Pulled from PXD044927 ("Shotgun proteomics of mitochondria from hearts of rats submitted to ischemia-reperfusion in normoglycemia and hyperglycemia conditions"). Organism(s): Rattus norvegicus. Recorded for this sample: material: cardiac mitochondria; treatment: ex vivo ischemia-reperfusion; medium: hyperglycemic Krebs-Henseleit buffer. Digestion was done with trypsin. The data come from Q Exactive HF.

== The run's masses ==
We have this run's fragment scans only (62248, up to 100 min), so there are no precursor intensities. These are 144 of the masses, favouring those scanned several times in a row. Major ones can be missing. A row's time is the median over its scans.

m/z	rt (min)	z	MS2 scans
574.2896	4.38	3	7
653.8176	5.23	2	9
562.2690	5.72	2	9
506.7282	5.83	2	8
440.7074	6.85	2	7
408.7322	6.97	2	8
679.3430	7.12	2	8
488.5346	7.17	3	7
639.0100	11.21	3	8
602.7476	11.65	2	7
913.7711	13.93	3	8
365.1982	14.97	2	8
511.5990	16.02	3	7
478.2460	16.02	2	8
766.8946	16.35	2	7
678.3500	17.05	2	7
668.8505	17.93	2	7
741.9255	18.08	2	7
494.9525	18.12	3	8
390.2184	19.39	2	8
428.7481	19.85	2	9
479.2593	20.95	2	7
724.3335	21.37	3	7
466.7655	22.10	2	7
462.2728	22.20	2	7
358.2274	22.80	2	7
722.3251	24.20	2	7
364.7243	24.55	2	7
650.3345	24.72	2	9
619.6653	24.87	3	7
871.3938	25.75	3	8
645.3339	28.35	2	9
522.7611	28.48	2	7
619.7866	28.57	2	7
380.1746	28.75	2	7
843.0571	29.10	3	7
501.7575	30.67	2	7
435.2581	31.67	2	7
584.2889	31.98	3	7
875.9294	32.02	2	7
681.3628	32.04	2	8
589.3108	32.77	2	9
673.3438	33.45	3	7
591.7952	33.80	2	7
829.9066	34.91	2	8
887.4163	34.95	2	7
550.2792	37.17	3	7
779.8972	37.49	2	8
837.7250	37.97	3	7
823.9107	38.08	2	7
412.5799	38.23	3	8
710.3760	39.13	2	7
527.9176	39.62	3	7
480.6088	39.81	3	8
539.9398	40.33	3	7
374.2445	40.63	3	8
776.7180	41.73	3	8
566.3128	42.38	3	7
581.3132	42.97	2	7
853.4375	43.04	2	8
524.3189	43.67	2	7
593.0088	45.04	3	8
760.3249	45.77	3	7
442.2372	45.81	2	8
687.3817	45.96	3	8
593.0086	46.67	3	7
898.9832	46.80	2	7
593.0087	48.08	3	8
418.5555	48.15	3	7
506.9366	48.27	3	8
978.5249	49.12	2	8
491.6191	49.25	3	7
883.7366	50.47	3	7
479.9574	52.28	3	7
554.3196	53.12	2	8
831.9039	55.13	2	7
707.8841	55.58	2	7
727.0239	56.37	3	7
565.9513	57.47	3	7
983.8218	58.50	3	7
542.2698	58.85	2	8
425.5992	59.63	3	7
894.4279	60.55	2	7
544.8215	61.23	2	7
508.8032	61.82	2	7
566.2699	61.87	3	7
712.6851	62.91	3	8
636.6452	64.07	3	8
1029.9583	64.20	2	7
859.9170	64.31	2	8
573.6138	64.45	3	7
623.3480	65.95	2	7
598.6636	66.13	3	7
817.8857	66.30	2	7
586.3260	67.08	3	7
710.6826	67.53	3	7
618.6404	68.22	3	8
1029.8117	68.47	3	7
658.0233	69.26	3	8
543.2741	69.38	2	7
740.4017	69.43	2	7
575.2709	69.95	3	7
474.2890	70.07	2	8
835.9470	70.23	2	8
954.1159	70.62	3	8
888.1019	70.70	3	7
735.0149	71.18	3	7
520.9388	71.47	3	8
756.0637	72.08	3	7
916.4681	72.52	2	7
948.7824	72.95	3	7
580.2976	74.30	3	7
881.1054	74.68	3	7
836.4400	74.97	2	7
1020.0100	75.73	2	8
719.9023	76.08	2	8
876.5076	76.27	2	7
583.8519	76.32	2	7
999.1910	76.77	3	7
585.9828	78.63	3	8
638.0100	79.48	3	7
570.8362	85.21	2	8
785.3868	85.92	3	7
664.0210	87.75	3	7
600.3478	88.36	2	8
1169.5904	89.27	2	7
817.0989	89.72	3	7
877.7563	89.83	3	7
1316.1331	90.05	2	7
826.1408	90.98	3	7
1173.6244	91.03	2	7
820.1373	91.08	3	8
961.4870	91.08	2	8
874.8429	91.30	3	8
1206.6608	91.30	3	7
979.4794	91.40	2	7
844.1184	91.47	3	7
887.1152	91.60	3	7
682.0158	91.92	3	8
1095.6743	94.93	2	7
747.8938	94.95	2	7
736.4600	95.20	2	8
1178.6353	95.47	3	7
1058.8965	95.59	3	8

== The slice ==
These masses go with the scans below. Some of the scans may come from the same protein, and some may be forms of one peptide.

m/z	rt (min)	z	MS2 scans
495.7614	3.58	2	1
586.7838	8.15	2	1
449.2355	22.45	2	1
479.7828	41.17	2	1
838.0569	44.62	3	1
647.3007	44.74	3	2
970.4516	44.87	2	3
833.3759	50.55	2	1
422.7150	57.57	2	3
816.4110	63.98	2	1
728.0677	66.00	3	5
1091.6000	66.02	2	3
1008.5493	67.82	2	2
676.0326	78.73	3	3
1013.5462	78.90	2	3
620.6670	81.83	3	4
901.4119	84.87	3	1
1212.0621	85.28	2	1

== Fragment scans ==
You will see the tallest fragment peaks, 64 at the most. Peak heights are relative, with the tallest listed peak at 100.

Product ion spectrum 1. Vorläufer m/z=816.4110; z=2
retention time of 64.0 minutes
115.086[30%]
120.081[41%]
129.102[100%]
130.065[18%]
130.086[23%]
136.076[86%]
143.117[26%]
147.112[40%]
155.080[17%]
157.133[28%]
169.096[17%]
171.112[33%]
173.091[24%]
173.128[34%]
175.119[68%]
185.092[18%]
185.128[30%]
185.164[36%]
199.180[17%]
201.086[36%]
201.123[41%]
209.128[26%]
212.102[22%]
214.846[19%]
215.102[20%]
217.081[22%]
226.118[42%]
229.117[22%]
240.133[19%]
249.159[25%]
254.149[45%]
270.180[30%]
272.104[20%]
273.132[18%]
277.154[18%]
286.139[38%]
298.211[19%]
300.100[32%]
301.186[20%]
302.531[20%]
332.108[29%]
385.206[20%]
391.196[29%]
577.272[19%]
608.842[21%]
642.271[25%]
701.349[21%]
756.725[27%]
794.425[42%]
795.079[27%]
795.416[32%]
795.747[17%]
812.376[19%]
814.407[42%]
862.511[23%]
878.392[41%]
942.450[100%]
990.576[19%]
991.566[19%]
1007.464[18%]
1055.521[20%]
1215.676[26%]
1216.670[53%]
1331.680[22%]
Peak labels: 129.10 y1-18; 130.09 y1-17; 136.08 immonium Y; 147.11 y1; 249.16 a2; 277.15 b2; 301.19 y3; 391.20 b3; 577.27 b4; 701.35 y7; 942.45 y10
Interpretation: YLNWLPGSPSSEPGK (favoured)
Source protein: Macrophage mannose receptor 1 (Mrc1, D3ZD31), if the peptide is right

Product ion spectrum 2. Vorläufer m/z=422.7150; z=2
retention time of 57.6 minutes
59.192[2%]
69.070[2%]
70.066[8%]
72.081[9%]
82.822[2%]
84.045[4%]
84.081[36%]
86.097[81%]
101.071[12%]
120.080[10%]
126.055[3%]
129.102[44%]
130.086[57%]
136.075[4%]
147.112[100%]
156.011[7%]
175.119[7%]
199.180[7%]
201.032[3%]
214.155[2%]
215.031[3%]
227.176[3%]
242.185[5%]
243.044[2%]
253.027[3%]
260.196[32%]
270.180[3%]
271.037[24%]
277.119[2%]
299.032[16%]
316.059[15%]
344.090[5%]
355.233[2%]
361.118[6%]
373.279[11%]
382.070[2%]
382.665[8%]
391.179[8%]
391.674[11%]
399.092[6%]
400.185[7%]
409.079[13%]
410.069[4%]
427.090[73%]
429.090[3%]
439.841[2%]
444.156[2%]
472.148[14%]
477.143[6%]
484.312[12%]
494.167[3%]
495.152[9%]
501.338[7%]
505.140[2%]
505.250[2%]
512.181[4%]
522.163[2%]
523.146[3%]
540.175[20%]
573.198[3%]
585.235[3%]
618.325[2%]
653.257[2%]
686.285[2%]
Peak labels: no ion series assigned
Interpretation: no peptide assigned

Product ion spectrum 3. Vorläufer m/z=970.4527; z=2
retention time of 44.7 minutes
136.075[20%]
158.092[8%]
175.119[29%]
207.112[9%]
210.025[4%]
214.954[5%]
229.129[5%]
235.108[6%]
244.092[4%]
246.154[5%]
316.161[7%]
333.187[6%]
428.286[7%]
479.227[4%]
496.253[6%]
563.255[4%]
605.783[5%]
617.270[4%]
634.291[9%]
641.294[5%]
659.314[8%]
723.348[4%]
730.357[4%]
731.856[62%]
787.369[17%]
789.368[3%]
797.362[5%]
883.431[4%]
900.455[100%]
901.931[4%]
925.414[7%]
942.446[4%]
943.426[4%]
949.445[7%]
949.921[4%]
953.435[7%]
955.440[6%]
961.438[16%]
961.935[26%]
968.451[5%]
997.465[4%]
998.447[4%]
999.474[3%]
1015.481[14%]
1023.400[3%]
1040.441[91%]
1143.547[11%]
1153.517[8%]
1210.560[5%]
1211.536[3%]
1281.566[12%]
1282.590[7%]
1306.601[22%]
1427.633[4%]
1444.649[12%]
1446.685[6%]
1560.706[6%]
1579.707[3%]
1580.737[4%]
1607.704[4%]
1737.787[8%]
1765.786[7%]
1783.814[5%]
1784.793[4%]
Peak labels: 136.08 immonium Y; 158.09 y1-17; 175.12 y1; 207.11 a2; 229.13 y2-17; 235.11 b2; 244.09 int. QD; 246.15 y2; 316.16 y3-17; 333.19 y3; 479.23 y4-17; 496.25 y4; 563.26 int. YQDR; 605.78 b10^2; 617.27 b5-17; 634.29 b5; 641.29 b11^2; 659.31 y5; 723.35 y12-17^2; 730.36 y6; 731.86 y12^2; 787.37 y7; 789.37 y13^2; 797.36 b6; 883.43 y8-17; 900.46 y8; 925.41 b7; 961.44 p-18^2; 961.94 p-17^2; 997.47 y9-18; 998.45 y9-17; 1015.48 y9; 1023.40 b8-17; 1040.44 b8; 1143.55 y10; 1153.52 b9; 1210.56 b10; 1281.57 b11; 1306.60 y11; 1427.63 b12-17; 1444.65 b12; 1560.71 y13-17; 1579.71 a13; 1607.70 b13; 1737.79 a15; 1765.79 b15
Interpretation: AYQDRYQDLGAYYSAR (secure)
Source protein: NADH dehydrogenase [ubiquinone] 1 beta subcomplex subunit 10 (Ndufb10, A6HCX0)

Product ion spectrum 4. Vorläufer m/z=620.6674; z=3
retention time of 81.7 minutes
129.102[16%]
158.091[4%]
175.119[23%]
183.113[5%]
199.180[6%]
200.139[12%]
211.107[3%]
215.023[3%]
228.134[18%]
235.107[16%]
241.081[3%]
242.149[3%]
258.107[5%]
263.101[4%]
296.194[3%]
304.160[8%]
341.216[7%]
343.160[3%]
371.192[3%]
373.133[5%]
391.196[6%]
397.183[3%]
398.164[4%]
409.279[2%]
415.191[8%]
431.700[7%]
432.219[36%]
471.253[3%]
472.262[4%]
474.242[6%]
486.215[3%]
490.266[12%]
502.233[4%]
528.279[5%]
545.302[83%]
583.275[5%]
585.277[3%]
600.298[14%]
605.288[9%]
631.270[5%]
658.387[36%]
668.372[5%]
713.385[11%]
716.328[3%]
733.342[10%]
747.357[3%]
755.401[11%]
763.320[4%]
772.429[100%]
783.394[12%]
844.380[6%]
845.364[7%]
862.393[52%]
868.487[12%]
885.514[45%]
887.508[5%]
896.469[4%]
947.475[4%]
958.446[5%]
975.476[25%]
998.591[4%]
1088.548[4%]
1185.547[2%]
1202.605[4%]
Peak labels: 158.09 y1-17; 175.12 y1; 200.14 int. IN-28; 228.13 int. IN; 235.11 a2; 242.15 int. IQ; 258.11 int. QE; 263.10 b2; 304.16 y2; 341.22 int. IIN; 343.16 int. VDQ; 371.19 int. QEI; 373.13 int. DQE; 391.20 b3; 415.19 y3-17; 431.70 b7^2; 432.22 y3; 471.25 int. KVDQ; 486.22 int. DQEI; 490.27 b4; 528.28 y4-17; 545.30 y4; 605.29 b5; 658.39 y5; 716.33 b6-17; 733.34 b6; 755.40 y6-17; 772.43 y6; 844.38 b7-18; 845.36 b7-17; 862.39 b7; 868.49 y7-17; 885.51 y7; 947.48 a8; 958.45 b8-17; 975.48 b8; 998.59 y8; 1088.55 b9; 1202.61 b10
Interpretation: DFKVDQEIINIIQER (secure)
Source protein: NADH dehydrogenase [ubiquinone] 1 beta subcomplex subunit 10 (Ndufb10, A6HCX0)

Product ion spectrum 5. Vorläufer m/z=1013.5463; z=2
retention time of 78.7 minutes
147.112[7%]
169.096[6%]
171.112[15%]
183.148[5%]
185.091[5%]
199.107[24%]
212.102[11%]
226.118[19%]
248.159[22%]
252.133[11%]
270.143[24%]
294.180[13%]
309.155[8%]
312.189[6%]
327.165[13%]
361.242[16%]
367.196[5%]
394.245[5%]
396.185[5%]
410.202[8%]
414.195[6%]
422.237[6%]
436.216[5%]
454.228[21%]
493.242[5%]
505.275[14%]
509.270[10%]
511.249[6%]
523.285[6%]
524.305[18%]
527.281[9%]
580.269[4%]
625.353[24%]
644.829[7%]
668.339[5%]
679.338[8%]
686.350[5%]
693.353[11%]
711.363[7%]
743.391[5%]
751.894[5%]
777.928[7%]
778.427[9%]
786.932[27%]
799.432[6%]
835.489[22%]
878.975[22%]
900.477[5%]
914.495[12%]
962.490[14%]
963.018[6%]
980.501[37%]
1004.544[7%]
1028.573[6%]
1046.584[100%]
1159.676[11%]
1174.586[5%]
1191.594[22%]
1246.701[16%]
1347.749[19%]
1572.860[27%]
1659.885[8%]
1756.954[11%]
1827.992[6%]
Peak labels: 147.11 y1; 169.10 int. PA; 171.11 a2; 185.09 int. PS; 199.11 b2; 212.10 int. PN; 226.12 int. PQ; 248.16 y2; 252.13 b3-18; 270.14 b3; 294.18 int. PIT-18; 309.16 int. PNP; 312.19 int. PIT; 327.17 int. PQT; 361.24 y3; 367.20 b4; 410.20 int. PSPQ; 414.20 int. SPQT; 422.24 int. IPNP; 436.22 b5-18; 454.23 b5; 511.25 int. PSPQT; 523.29 int. PNPIT; 524.31 y4; 527.28 int. PQTSI; 625.35 y5; 679.34 b7; 686.35 int. PNPITY; 777.93 y14-18^2; 778.43 y14-18^2+i; 786.93 y14^2; 835.49 y7; 878.98 y16^2; 914.50 y17^2; 962.49 b10-18; 963.02 y18^2; 980.50 b10; 1004.54 p-18^2; 1028.57 y9-18; 1046.58 y9; 1159.68 y10; 1191.59 b12; 1246.70 y11; 1347.75 y12; 1572.86 y14; 1659.89 y15; 1756.95 y16; 1827.99 y17
Interpretation: TPAPSPQTSIPNPITYLTK (secure)
Source protein: NADH dehydrogenase [ubiquinone] 1 beta subcomplex subunit 10 (Ndufb10, A6HCX0)

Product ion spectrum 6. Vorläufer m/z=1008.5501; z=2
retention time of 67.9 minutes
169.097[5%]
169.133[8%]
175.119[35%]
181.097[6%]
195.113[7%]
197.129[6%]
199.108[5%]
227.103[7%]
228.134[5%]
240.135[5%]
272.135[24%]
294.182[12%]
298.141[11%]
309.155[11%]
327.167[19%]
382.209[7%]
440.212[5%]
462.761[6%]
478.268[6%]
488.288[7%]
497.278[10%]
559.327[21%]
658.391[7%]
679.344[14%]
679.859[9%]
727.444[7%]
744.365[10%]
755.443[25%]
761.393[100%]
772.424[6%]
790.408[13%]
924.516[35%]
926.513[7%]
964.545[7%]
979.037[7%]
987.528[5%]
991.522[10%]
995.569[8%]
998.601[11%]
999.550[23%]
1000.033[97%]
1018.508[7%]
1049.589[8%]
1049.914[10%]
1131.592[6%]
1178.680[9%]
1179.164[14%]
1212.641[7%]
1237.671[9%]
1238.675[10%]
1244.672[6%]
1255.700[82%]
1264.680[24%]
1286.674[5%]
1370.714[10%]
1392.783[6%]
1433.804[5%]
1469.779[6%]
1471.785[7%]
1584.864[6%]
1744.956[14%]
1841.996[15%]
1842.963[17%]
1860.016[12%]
Relative to scan 4, the neutral mass is about 156.11 Da heavier. The peaks in common include scan 4's y1, y5, y6 and y8. Shifted by that mass: scan 4's b5 to 761.39 (b6 here), b7 to 1018.51 (b8 here), b8 to 1131.59 (b9 here), b9 to 1244.67 (b10 here).
Peak labels: 175.12 y1; 228.13 int. IN; 272.14 b2; 658.39 y5; 679.86 b11^2; 744.37 b6-17; 761.39 b6; 772.42 y6; 998.60 y8; 999.55 p-18^2; 1000.03 p-17^2; 1018.51 b8; 1131.59 b9; 1237.67 y10-18; 1238.68 y10-17; 1244.67 b10; 1255.70 y10; 1370.71 y11; 1469.78 y12; 1471.79 b12; 1584.86 b13; 1744.96 y14; 1842.00 b15; 1842.96 y15-17; 1860.02 y15
Interpretation: RDFKVDQEIINIIQER (secure)
Source protein: NADH dehydrogenase [ubiquinone] 1 beta subcomplex subunit 10 (Ndufb10, A6HCX0)

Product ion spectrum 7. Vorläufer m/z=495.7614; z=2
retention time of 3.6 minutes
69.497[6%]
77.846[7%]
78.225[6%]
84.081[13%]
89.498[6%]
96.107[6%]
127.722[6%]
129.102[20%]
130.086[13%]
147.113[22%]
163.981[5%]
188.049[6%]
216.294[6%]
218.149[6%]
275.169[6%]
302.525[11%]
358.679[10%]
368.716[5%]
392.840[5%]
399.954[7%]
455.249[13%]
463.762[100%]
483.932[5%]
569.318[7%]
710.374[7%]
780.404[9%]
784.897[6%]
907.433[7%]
Peak labels: 84.08 immonium K-17; 129.10 y1-18; 130.09 y1-17; 147.11 y1; 218.15 y2; 275.17 y3; 358.68 b6^2; 463.76 p-64^2; 569.32 b5
Interpretation: RVQANM[Oxidation]GAK (probable)
Source protein: Methylmalonate-semialdehyde/malonate-semialdehyde dehydrogenase [acylating], mitochondrial (Aldh6a1, Q02253)

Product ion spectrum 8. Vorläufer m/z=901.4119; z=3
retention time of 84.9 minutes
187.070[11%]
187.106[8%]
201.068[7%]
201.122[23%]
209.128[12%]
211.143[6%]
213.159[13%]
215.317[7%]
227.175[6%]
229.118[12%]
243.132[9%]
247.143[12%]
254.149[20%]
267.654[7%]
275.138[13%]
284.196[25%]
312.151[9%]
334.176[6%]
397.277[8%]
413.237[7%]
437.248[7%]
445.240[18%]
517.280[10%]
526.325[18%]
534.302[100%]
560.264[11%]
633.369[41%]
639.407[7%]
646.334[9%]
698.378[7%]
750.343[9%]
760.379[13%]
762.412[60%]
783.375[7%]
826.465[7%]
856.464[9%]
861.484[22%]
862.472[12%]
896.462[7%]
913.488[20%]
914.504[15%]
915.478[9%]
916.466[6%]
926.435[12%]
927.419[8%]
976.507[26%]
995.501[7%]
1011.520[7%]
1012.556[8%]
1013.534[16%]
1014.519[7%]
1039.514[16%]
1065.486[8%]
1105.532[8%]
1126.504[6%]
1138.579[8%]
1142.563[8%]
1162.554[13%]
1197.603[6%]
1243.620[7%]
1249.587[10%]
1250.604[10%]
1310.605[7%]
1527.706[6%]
Peak labels: 187.07 int. GE; 201.12 int. VE-28; 213.16 int. LV; 229.12 int. VE; 243.13 int. LE; 267.65 y4^2; 284.20 b3; 397.28 b4; 437.25 y3; 517.28 y4-17; 526.33 b5; 534.30 y4; 633.37 y5; 639.41 b6; 762.41 y6; 861.48 y7; 976.51 y8; 1105.53 y9; 1162.55 y10; 1249.59 y11
Interpretation: ALVLELC[Nethylmaleimide]C[Nethylmaleimide]NDESGEDVEVPYVR (secure)
Source protein: Ubiquitin-like modifier-activating enzyme 1 (Uba1, Q5U300)

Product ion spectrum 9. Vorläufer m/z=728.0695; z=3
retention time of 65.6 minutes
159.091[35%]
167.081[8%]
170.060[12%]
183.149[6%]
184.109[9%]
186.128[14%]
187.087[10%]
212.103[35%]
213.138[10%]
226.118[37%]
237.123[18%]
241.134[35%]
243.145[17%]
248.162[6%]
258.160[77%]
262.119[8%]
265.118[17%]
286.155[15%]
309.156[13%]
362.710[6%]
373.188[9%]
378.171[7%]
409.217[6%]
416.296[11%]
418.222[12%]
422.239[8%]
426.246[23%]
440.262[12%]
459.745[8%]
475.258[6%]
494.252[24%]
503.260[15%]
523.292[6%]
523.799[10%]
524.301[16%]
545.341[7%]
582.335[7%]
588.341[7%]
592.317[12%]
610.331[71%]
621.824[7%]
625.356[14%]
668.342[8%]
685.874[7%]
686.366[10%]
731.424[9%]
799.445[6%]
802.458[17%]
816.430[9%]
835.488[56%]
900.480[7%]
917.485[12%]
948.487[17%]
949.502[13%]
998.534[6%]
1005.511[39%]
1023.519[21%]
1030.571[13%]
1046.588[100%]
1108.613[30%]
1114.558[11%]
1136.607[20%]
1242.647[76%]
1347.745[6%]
Compared with scan 5, the neutral mass is about 156.11 Da heavier. The peaks in common include scan 5's y2, y4, y5, y7, y9 and y12. Shifted by that mass: that scan's b3 to 426.25 (b4 here), b4 to 523.29 (b5 here), b5 to 610.33 (b6 here), b10 to 1136.61 (b11 here).
Peak labels: 184.11 int. PN-28; 212.10 int. PN; 226.12 int. PQ; 237.12 int. TY-28; 241.13 b2-17; 248.16 y2; 258.16 b2; 265.12 int. TY; 309.16 int. PNP; 409.22 b4-17; 418.22 b8^2; 422.24 int. IPNP; 426.25 b4; 459.75 b9-18^2; 475.26 int. PITY; 503.26 b10-18^2; 523.29 b5; 523.80 y9^2; 524.30 y4; 582.34 a6; 588.34 int. PITYL; 592.32 b6-18; 610.33 b6; 625.36 y5; 835.49 y7; 1005.51 b10-18; 1023.52 b10; 1046.59 y9; 1108.61 a11; 1136.61 b11; 1347.75 y12
Interpretation: RTPAPSPQTSIPNPITYLTK (secure)
Source protein: NADH dehydrogenase [ubiquinone] 1 beta subcomplex subunit 10 (Ndufb10, A6HCX0)

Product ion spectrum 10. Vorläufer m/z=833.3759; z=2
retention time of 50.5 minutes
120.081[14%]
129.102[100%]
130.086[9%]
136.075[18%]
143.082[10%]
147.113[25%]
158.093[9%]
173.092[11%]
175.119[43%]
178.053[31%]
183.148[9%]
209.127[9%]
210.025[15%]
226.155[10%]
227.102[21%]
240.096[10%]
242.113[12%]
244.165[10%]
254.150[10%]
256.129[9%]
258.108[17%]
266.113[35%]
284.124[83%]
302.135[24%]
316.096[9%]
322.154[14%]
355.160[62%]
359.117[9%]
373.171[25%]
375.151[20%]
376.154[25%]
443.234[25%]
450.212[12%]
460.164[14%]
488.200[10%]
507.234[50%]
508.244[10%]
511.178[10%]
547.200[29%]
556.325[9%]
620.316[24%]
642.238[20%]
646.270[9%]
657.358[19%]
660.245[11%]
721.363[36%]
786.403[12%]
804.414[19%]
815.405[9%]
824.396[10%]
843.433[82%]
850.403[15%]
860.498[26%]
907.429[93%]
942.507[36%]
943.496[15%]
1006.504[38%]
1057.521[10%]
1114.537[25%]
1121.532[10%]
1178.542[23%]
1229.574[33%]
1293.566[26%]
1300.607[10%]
Peak labels: 158.09 y1-17; 173.09 a2; 175.12 y1; 284.12 b3-18; 302.14 b3; 322.15 y2; 355.16 b4-18; 359.12 int. ADGD; 373.17 b4; 375.15 int. STAD; 443.23 y4-64; 450.21 y3; 488.20 b5; 507.23 y4; 620.32 y5; 642.24 b7-18; 660.25 b7; 721.36 y6; 843.43 y8-64; 850.40 y7; 907.43 y8; 1006.50 y9; 1057.52 y10-64; 1121.53 y10; 1178.54 y11; 1229.57 y12-64; 1293.57 y12; 1300.61 y13-64
Interpretation: [Acetyl]-ASTADGDVGETLGQM[Oxidation]R (secure)
Source protein: Lysophospholipid acyltransferase 5 (Lpcat3, Q5FVN0)

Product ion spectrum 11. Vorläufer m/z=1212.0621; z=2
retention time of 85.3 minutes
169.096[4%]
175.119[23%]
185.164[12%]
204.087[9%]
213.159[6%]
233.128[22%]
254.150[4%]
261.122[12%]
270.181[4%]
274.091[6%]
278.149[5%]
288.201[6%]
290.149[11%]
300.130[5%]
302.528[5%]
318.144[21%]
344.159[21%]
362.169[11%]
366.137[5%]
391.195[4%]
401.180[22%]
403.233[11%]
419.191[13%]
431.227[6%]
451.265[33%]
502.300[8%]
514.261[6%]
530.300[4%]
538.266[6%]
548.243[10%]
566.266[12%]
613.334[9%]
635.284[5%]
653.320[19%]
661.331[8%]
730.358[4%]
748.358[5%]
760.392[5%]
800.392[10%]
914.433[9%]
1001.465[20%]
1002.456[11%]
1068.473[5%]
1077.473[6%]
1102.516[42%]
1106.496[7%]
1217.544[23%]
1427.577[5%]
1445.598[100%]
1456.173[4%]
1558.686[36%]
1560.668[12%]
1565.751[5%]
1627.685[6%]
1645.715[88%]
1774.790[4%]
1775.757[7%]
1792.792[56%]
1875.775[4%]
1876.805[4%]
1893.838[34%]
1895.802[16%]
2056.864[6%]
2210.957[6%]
Peak labels: 175.12 y1; 185.16 a2; 213.16 b2; 233.13 int. PY-28; 261.12 int. PY; 270.18 b3; 288.20 y2; 318.14 int. GPY; 344.16 int. PYT-18; 362.17 int. PYT; 419.19 int. GPYT; 431.23 int. LGPY; 451.27 y3; 502.30 a5; 530.30 b5; 613.33 b6-18; 653.32 y5; 760.39 b7-18; 800.39 y6; 914.43 y7; 1001.47 y8; 1068.47 y17-18^2; 1077.47 y17^2; 1102.52 y9; 1217.54 y10; 1427.58 y11-18; 1445.60 y11; 1558.69 y12; 1627.69 y13-18; 1645.72 y13; 1774.79 y14-18; 1775.76 y14-17; 1792.79 y14; 1876.81 y15-17; 1893.84 y15; 2056.86 y16; 2210.96 y18
Interpretation: VLGPYTFSIC[Nethylmaleimide]DTSNFSDYIR (secure)
Source protein: Ubiquitin-like modifier-activating enzyme 1 (Uba1, Q5U300)

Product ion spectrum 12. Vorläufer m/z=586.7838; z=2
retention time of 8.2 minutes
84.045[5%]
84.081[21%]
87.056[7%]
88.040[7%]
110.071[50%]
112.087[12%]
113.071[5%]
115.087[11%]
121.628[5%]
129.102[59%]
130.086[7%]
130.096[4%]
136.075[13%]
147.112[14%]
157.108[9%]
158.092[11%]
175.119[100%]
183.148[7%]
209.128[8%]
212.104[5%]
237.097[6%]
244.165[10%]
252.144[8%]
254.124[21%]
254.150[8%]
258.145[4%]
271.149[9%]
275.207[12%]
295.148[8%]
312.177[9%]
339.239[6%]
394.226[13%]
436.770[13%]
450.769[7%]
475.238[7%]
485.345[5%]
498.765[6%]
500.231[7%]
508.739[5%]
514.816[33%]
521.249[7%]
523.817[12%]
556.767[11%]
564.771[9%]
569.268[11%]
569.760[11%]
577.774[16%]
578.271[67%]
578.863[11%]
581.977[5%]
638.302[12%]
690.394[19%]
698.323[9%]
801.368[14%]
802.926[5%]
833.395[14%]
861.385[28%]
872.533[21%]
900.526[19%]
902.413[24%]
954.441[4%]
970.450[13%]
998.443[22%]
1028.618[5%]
Peak labels: 87.06 a1; 110.07 immonium H; 112.09 immonium R-17; 136.08 immonium Y; 157.11 y1-18; 158.09 y1-17; 175.12 y1; 254.12 b2-17; 271.15 b2; 295.15 y2-17; 312.18 y2; 475.24 y3; 521.25 y7-17^2; 577.77 p-18^2; 578.27 p-17^2; 638.30 y4; 698.32 b5; 801.37 y5; 833.40 a6; 861.39 b6; 902.41 y6; 970.45 a7; 998.44 b7
Interpretation: NRTYYYHR (secure)
Source protein: NADH dehydrogenase [ubiquinone] 1 beta subcomplex subunit 10 (Ndufb10, A6HCX0)

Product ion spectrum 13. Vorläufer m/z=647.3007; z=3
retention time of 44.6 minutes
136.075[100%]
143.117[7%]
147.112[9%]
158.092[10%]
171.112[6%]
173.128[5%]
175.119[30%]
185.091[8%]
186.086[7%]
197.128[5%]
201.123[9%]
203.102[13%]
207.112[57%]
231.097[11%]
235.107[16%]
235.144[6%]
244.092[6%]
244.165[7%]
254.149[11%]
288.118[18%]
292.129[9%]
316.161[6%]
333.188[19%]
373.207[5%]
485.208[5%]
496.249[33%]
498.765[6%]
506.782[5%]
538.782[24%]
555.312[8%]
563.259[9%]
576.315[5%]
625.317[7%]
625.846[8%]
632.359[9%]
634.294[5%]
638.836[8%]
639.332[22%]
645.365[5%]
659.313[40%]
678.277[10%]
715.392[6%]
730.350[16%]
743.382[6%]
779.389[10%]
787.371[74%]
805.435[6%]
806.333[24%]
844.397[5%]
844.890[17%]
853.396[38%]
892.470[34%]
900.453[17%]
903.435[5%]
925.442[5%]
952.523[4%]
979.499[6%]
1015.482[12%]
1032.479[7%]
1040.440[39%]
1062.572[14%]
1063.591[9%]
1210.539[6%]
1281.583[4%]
Same neutral mass as scan 3, at another charge and at about the same time. Shared peaks include that scan's y1, y3, y4, y5, y6, y7, y8 and y9.
Peak labels: 136.08 immonium Y; 143.12 int. LG-28; 158.09 y1-17; 171.11 int. LG; 175.12 y1; 207.11 a2; 235.11 b2; 244.09 int. QD; 292.13 int. YQ; 316.16 y3-17; 333.19 y3; 496.25 y4; 563.26 int. YQDR; 634.29 b5; 659.31 y5; 730.35 y6; 787.37 y7; 844.40 y14-18^2; 844.89 y14-17^2; 853.40 y14^2; 900.45 y8; 1015.48 y9; 1040.44 b8; 1210.54 b10; 1281.58 b11
Interpretation: AYQDRYQDLGAYYSAR (secure)
Source protein: NADH dehydrogenase [ubiquinone] 1 beta subcomplex subunit 10 (Ndufb10, A6HCX0)

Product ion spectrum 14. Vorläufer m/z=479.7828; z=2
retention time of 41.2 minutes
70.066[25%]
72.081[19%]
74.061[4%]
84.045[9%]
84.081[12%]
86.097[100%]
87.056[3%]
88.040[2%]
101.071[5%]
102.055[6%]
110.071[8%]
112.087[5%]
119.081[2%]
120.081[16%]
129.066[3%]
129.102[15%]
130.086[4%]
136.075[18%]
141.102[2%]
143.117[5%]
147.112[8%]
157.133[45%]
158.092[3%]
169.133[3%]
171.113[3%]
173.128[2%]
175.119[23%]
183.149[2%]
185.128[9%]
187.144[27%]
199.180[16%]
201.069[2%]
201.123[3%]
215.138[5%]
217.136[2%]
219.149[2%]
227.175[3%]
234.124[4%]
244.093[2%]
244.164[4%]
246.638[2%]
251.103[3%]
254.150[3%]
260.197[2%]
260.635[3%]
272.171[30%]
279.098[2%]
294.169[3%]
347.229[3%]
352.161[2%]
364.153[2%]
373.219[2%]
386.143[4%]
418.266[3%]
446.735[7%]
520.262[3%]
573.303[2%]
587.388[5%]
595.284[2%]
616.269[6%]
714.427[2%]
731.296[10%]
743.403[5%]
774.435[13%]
Peak labels: 84.05 immonium E-18; 84.08 immonium K-17; 86.10 immonium L/I; 102.06 immonium E; 129.10 y1-18; 130.09 y1-17; 147.11 y1; 157.13 a2; 185.13 b2; 244.09 int. GGE; 260.20 y2; 347.23 y3; 418.27 y4; 774.44 y8
Interpretation: AIGGELASIK (secure)
Source protein: Macrophage mannose receptor 1 (Mrc1, D3ZD31)

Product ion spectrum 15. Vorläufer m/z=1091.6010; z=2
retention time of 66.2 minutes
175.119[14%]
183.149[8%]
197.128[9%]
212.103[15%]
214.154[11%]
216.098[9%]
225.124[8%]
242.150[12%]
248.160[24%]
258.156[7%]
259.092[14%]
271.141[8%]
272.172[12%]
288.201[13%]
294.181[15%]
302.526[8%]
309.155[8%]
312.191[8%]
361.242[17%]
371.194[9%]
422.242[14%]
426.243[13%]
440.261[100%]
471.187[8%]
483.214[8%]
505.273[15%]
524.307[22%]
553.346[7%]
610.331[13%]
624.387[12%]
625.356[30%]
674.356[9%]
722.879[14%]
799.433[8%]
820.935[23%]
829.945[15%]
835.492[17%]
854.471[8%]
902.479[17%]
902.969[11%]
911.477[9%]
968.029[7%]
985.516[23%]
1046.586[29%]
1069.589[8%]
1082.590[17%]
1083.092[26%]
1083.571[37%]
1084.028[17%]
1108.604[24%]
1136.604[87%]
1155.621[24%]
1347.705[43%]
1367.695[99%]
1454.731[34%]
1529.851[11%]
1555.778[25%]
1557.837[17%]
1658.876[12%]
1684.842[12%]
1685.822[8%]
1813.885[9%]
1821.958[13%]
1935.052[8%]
Same neutral mass as scan 9, in a different charge state. Recurring here: that scan's b4, b6, b11, y2, y4, y5, y7 and y9.
Peak labels: 212.10 int. PN; 248.16 y2; 258.16 b2; 294.18 int. PIT-18; 309.16 int. PNP; 312.19 int. PIT; 361.24 y3; 422.24 int. IPNP; 426.24 b4; 524.31 y4; 610.33 b6; 625.36 y5; 674.36 b13^2; 722.88 b14^2; 820.94 b16-18^2; 829.95 b16^2; 835.49 y7; 902.48 b17-18^2; 902.97 b17-17^2; 911.48 b17^2; 968.03 b18^2; 1046.59 y9; 1082.59 p-18^2; 1083.09 p-17^2; 1108.60 a11; 1136.60 b11; 1347.71 b13; 1529.85 a15; 1557.84 b15; 1658.88 b16; 1821.96 b17
Interpretation: RTPAPSPQTSIPNPITYLTK (secure)
Source protein: NADH dehydrogenase [ubiquinone] 1 beta subcomplex subunit 10 (Ndufb10, A6HCX0)
Apparently also in the isolation window: QLEEETSPDGIMTEALPPAR (2+, m/z 1092.53): 175.12 y1; 242.15 b2; 371.19 b3; 440.26 y4; 553.35 y5; 854.47 y8; 985.52 y9; 1155.62 y11; 1367.70 y13; 1454.73 y14; 1555.78 y15

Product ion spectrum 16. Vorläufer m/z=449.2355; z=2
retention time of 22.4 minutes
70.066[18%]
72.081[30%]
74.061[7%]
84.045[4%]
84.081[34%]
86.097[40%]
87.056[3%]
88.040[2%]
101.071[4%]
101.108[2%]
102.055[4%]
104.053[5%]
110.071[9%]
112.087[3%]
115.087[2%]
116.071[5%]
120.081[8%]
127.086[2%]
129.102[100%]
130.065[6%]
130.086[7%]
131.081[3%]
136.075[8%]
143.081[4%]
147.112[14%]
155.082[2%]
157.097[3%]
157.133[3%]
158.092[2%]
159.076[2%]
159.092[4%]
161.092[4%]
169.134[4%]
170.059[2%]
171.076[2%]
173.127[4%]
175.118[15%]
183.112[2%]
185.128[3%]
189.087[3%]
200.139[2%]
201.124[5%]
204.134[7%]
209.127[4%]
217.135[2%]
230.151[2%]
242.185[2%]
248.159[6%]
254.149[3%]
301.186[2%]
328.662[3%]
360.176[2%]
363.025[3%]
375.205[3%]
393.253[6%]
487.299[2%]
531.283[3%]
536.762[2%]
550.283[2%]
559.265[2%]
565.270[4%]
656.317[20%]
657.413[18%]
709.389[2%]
Peak labels: no ion series assigned
Interpretation: none found

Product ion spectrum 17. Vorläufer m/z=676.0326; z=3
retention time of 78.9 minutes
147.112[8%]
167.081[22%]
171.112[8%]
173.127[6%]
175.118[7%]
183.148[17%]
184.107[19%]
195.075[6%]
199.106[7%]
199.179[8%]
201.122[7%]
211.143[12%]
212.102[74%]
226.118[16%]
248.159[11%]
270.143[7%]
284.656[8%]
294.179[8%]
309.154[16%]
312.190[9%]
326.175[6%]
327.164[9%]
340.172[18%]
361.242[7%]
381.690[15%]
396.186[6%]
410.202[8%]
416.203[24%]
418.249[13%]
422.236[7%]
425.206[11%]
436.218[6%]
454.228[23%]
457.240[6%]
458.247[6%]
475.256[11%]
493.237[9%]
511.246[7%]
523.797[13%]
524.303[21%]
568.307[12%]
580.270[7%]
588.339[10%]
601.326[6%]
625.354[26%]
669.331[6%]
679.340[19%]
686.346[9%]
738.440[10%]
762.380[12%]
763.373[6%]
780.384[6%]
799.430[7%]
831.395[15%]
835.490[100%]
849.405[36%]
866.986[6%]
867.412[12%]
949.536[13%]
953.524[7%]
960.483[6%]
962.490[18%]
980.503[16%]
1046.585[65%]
The same neutral mass as scan 5, at another charge and at about the same time. Recurring here: scan 5's b10, y1, y2, y3, y4, y5, y7 and y9.
Peak labels: 147.11 y1; 171.11 a2; 173.13 int. SI-28; 183.15 int. IP-28; 184.11 int. PN-28; 199.11 b2; 201.12 int. SI; 211.14 int. IP; 212.10 int. PN; 226.12 int. PQ; 248.16 y2; 270.14 b3; 294.18 int. PIT-18; 309.15 int. PNP; 312.19 int. PIT; 327.16 int. PQT; 361.24 y3; 410.20 int. PSPQ; 418.25 y7^2; 422.24 int. IPNP; 436.22 b5-18; 454.23 b5; 475.26 int. PITY; 511.25 int. PSPQT; 523.80 y9^2; 524.30 y4; 588.34 int. PITYL; 625.35 y5; 679.34 b7; 686.35 int. PNPITY; 738.44 y6; 762.38 b8-18; 763.37 b8-17; 780.38 b8; 835.49 y7; 849.41 b9-18; 867.41 b9; 949.54 y8; 962.49 b10-18; 980.50 b10; 1046.59 y9
Interpretation: TPAPSPQTSIPNPITYLTK (secure)
Source protein: NADH dehydrogenase [ubiquinone] 1 beta subcomplex subunit 10 (Ndufb10, A6HCX0)

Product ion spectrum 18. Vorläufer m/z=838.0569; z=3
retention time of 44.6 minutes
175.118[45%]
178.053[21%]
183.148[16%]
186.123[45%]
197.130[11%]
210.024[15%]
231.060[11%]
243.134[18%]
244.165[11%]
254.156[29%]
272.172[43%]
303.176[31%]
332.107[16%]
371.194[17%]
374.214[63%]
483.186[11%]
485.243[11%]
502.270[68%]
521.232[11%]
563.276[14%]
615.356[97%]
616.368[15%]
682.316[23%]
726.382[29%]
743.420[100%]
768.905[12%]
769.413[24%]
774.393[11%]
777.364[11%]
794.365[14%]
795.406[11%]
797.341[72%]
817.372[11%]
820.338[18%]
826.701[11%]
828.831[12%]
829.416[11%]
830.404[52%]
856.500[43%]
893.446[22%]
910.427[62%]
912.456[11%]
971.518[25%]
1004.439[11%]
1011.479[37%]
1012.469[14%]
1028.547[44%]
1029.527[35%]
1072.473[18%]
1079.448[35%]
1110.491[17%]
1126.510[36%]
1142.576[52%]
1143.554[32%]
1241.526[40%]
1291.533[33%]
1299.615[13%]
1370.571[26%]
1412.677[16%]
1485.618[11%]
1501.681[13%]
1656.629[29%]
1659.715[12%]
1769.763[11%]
Peak labels: 175.12 y1; 231.06 int. DD; 303.18 y2; 332.11 int. TDD; 374.21 y3; 485.24 y4-17; 502.27 y4; 563.28 y10-17^2; 615.36 y5; 682.32 b6; 726.38 y6-17; 743.42 y6; 797.34 b7; 828.83 b15^2; 856.50 y7; 910.43 b8; 971.52 y8; 1011.48 b9; 1028.55 y9; 1126.51 b10; 1142.58 y10; 1241.53 b11; 1370.57 b12; 1501.68 y13; 1769.76 b16
Interpretation: RPSPEDDLTDDENGDIQLQAQR (secure)
Source protein: E3 ubiquitin-protein ligase (Nedd4a, A6KEM8)

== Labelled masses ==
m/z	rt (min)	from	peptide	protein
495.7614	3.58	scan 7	RVQANM[Oxidation]GAK	Aldh6a1
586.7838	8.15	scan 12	NRTYYYHR	Ndufb10
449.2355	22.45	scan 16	not assigned	-
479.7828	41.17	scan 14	AIGGELASIK	Mrc1
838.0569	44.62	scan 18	RPSPEDDLTDDENGDIQLQAQR	Nedd4a
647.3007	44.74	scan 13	AYQDRYQDLGAYYSAR	Ndufb10
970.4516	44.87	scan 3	AYQDRYQDLGAYYSAR	Ndufb10
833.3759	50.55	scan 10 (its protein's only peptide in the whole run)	[Acetyl]-ASTADGDVGETLGQM[Oxidation]R	Lpcat3 (rests on one peptide)
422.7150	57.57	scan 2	not assigned	-
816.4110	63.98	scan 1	YLNWLPGSPSSEPGK (uncertain)	Mrc1, if the peptide is right
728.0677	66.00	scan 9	RTPAPSPQTSIPNPITYLTK	Ndufb10
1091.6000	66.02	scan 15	RTPAPSPQTSIPNPITYLTK	Ndufb10
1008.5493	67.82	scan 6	RDFKVDQEIINIIQER	Ndufb10
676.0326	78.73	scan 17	TPAPSPQTSIPNPITYLTK	Ndufb10
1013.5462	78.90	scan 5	TPAPSPQTSIPNPITYLTK	Ndufb10
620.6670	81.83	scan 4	DFKVDQEIINIIQER	Ndufb10
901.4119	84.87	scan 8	ALVLELC[Nethylmaleimide]C[Nethylmaleimide]NDESGEDVEVPYVR	Uba1
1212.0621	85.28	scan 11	VLGPYTFSIC[Nethylmaleimide]DTSNFSDYIR	Uba1

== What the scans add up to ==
- Scans 3, 4, 5, 6, 9, 12, 13, 15 and 17: 6 peptides of NADH dehydrogenase [ubiquinone] 1 beta subcomplex subunit 10 (Ndufb10, A6HCX0). These scans cover residues 16-35, 59-66, 94-109 and 138-153 of its 176 residues.
- Scans 8 and 11: 2 peptides of Ubiquitin-like modifier-activating enzyme 1 (Uba1, Q5U300). These scans cover residues 269-288 and 1033-1054 of its 1058 residues.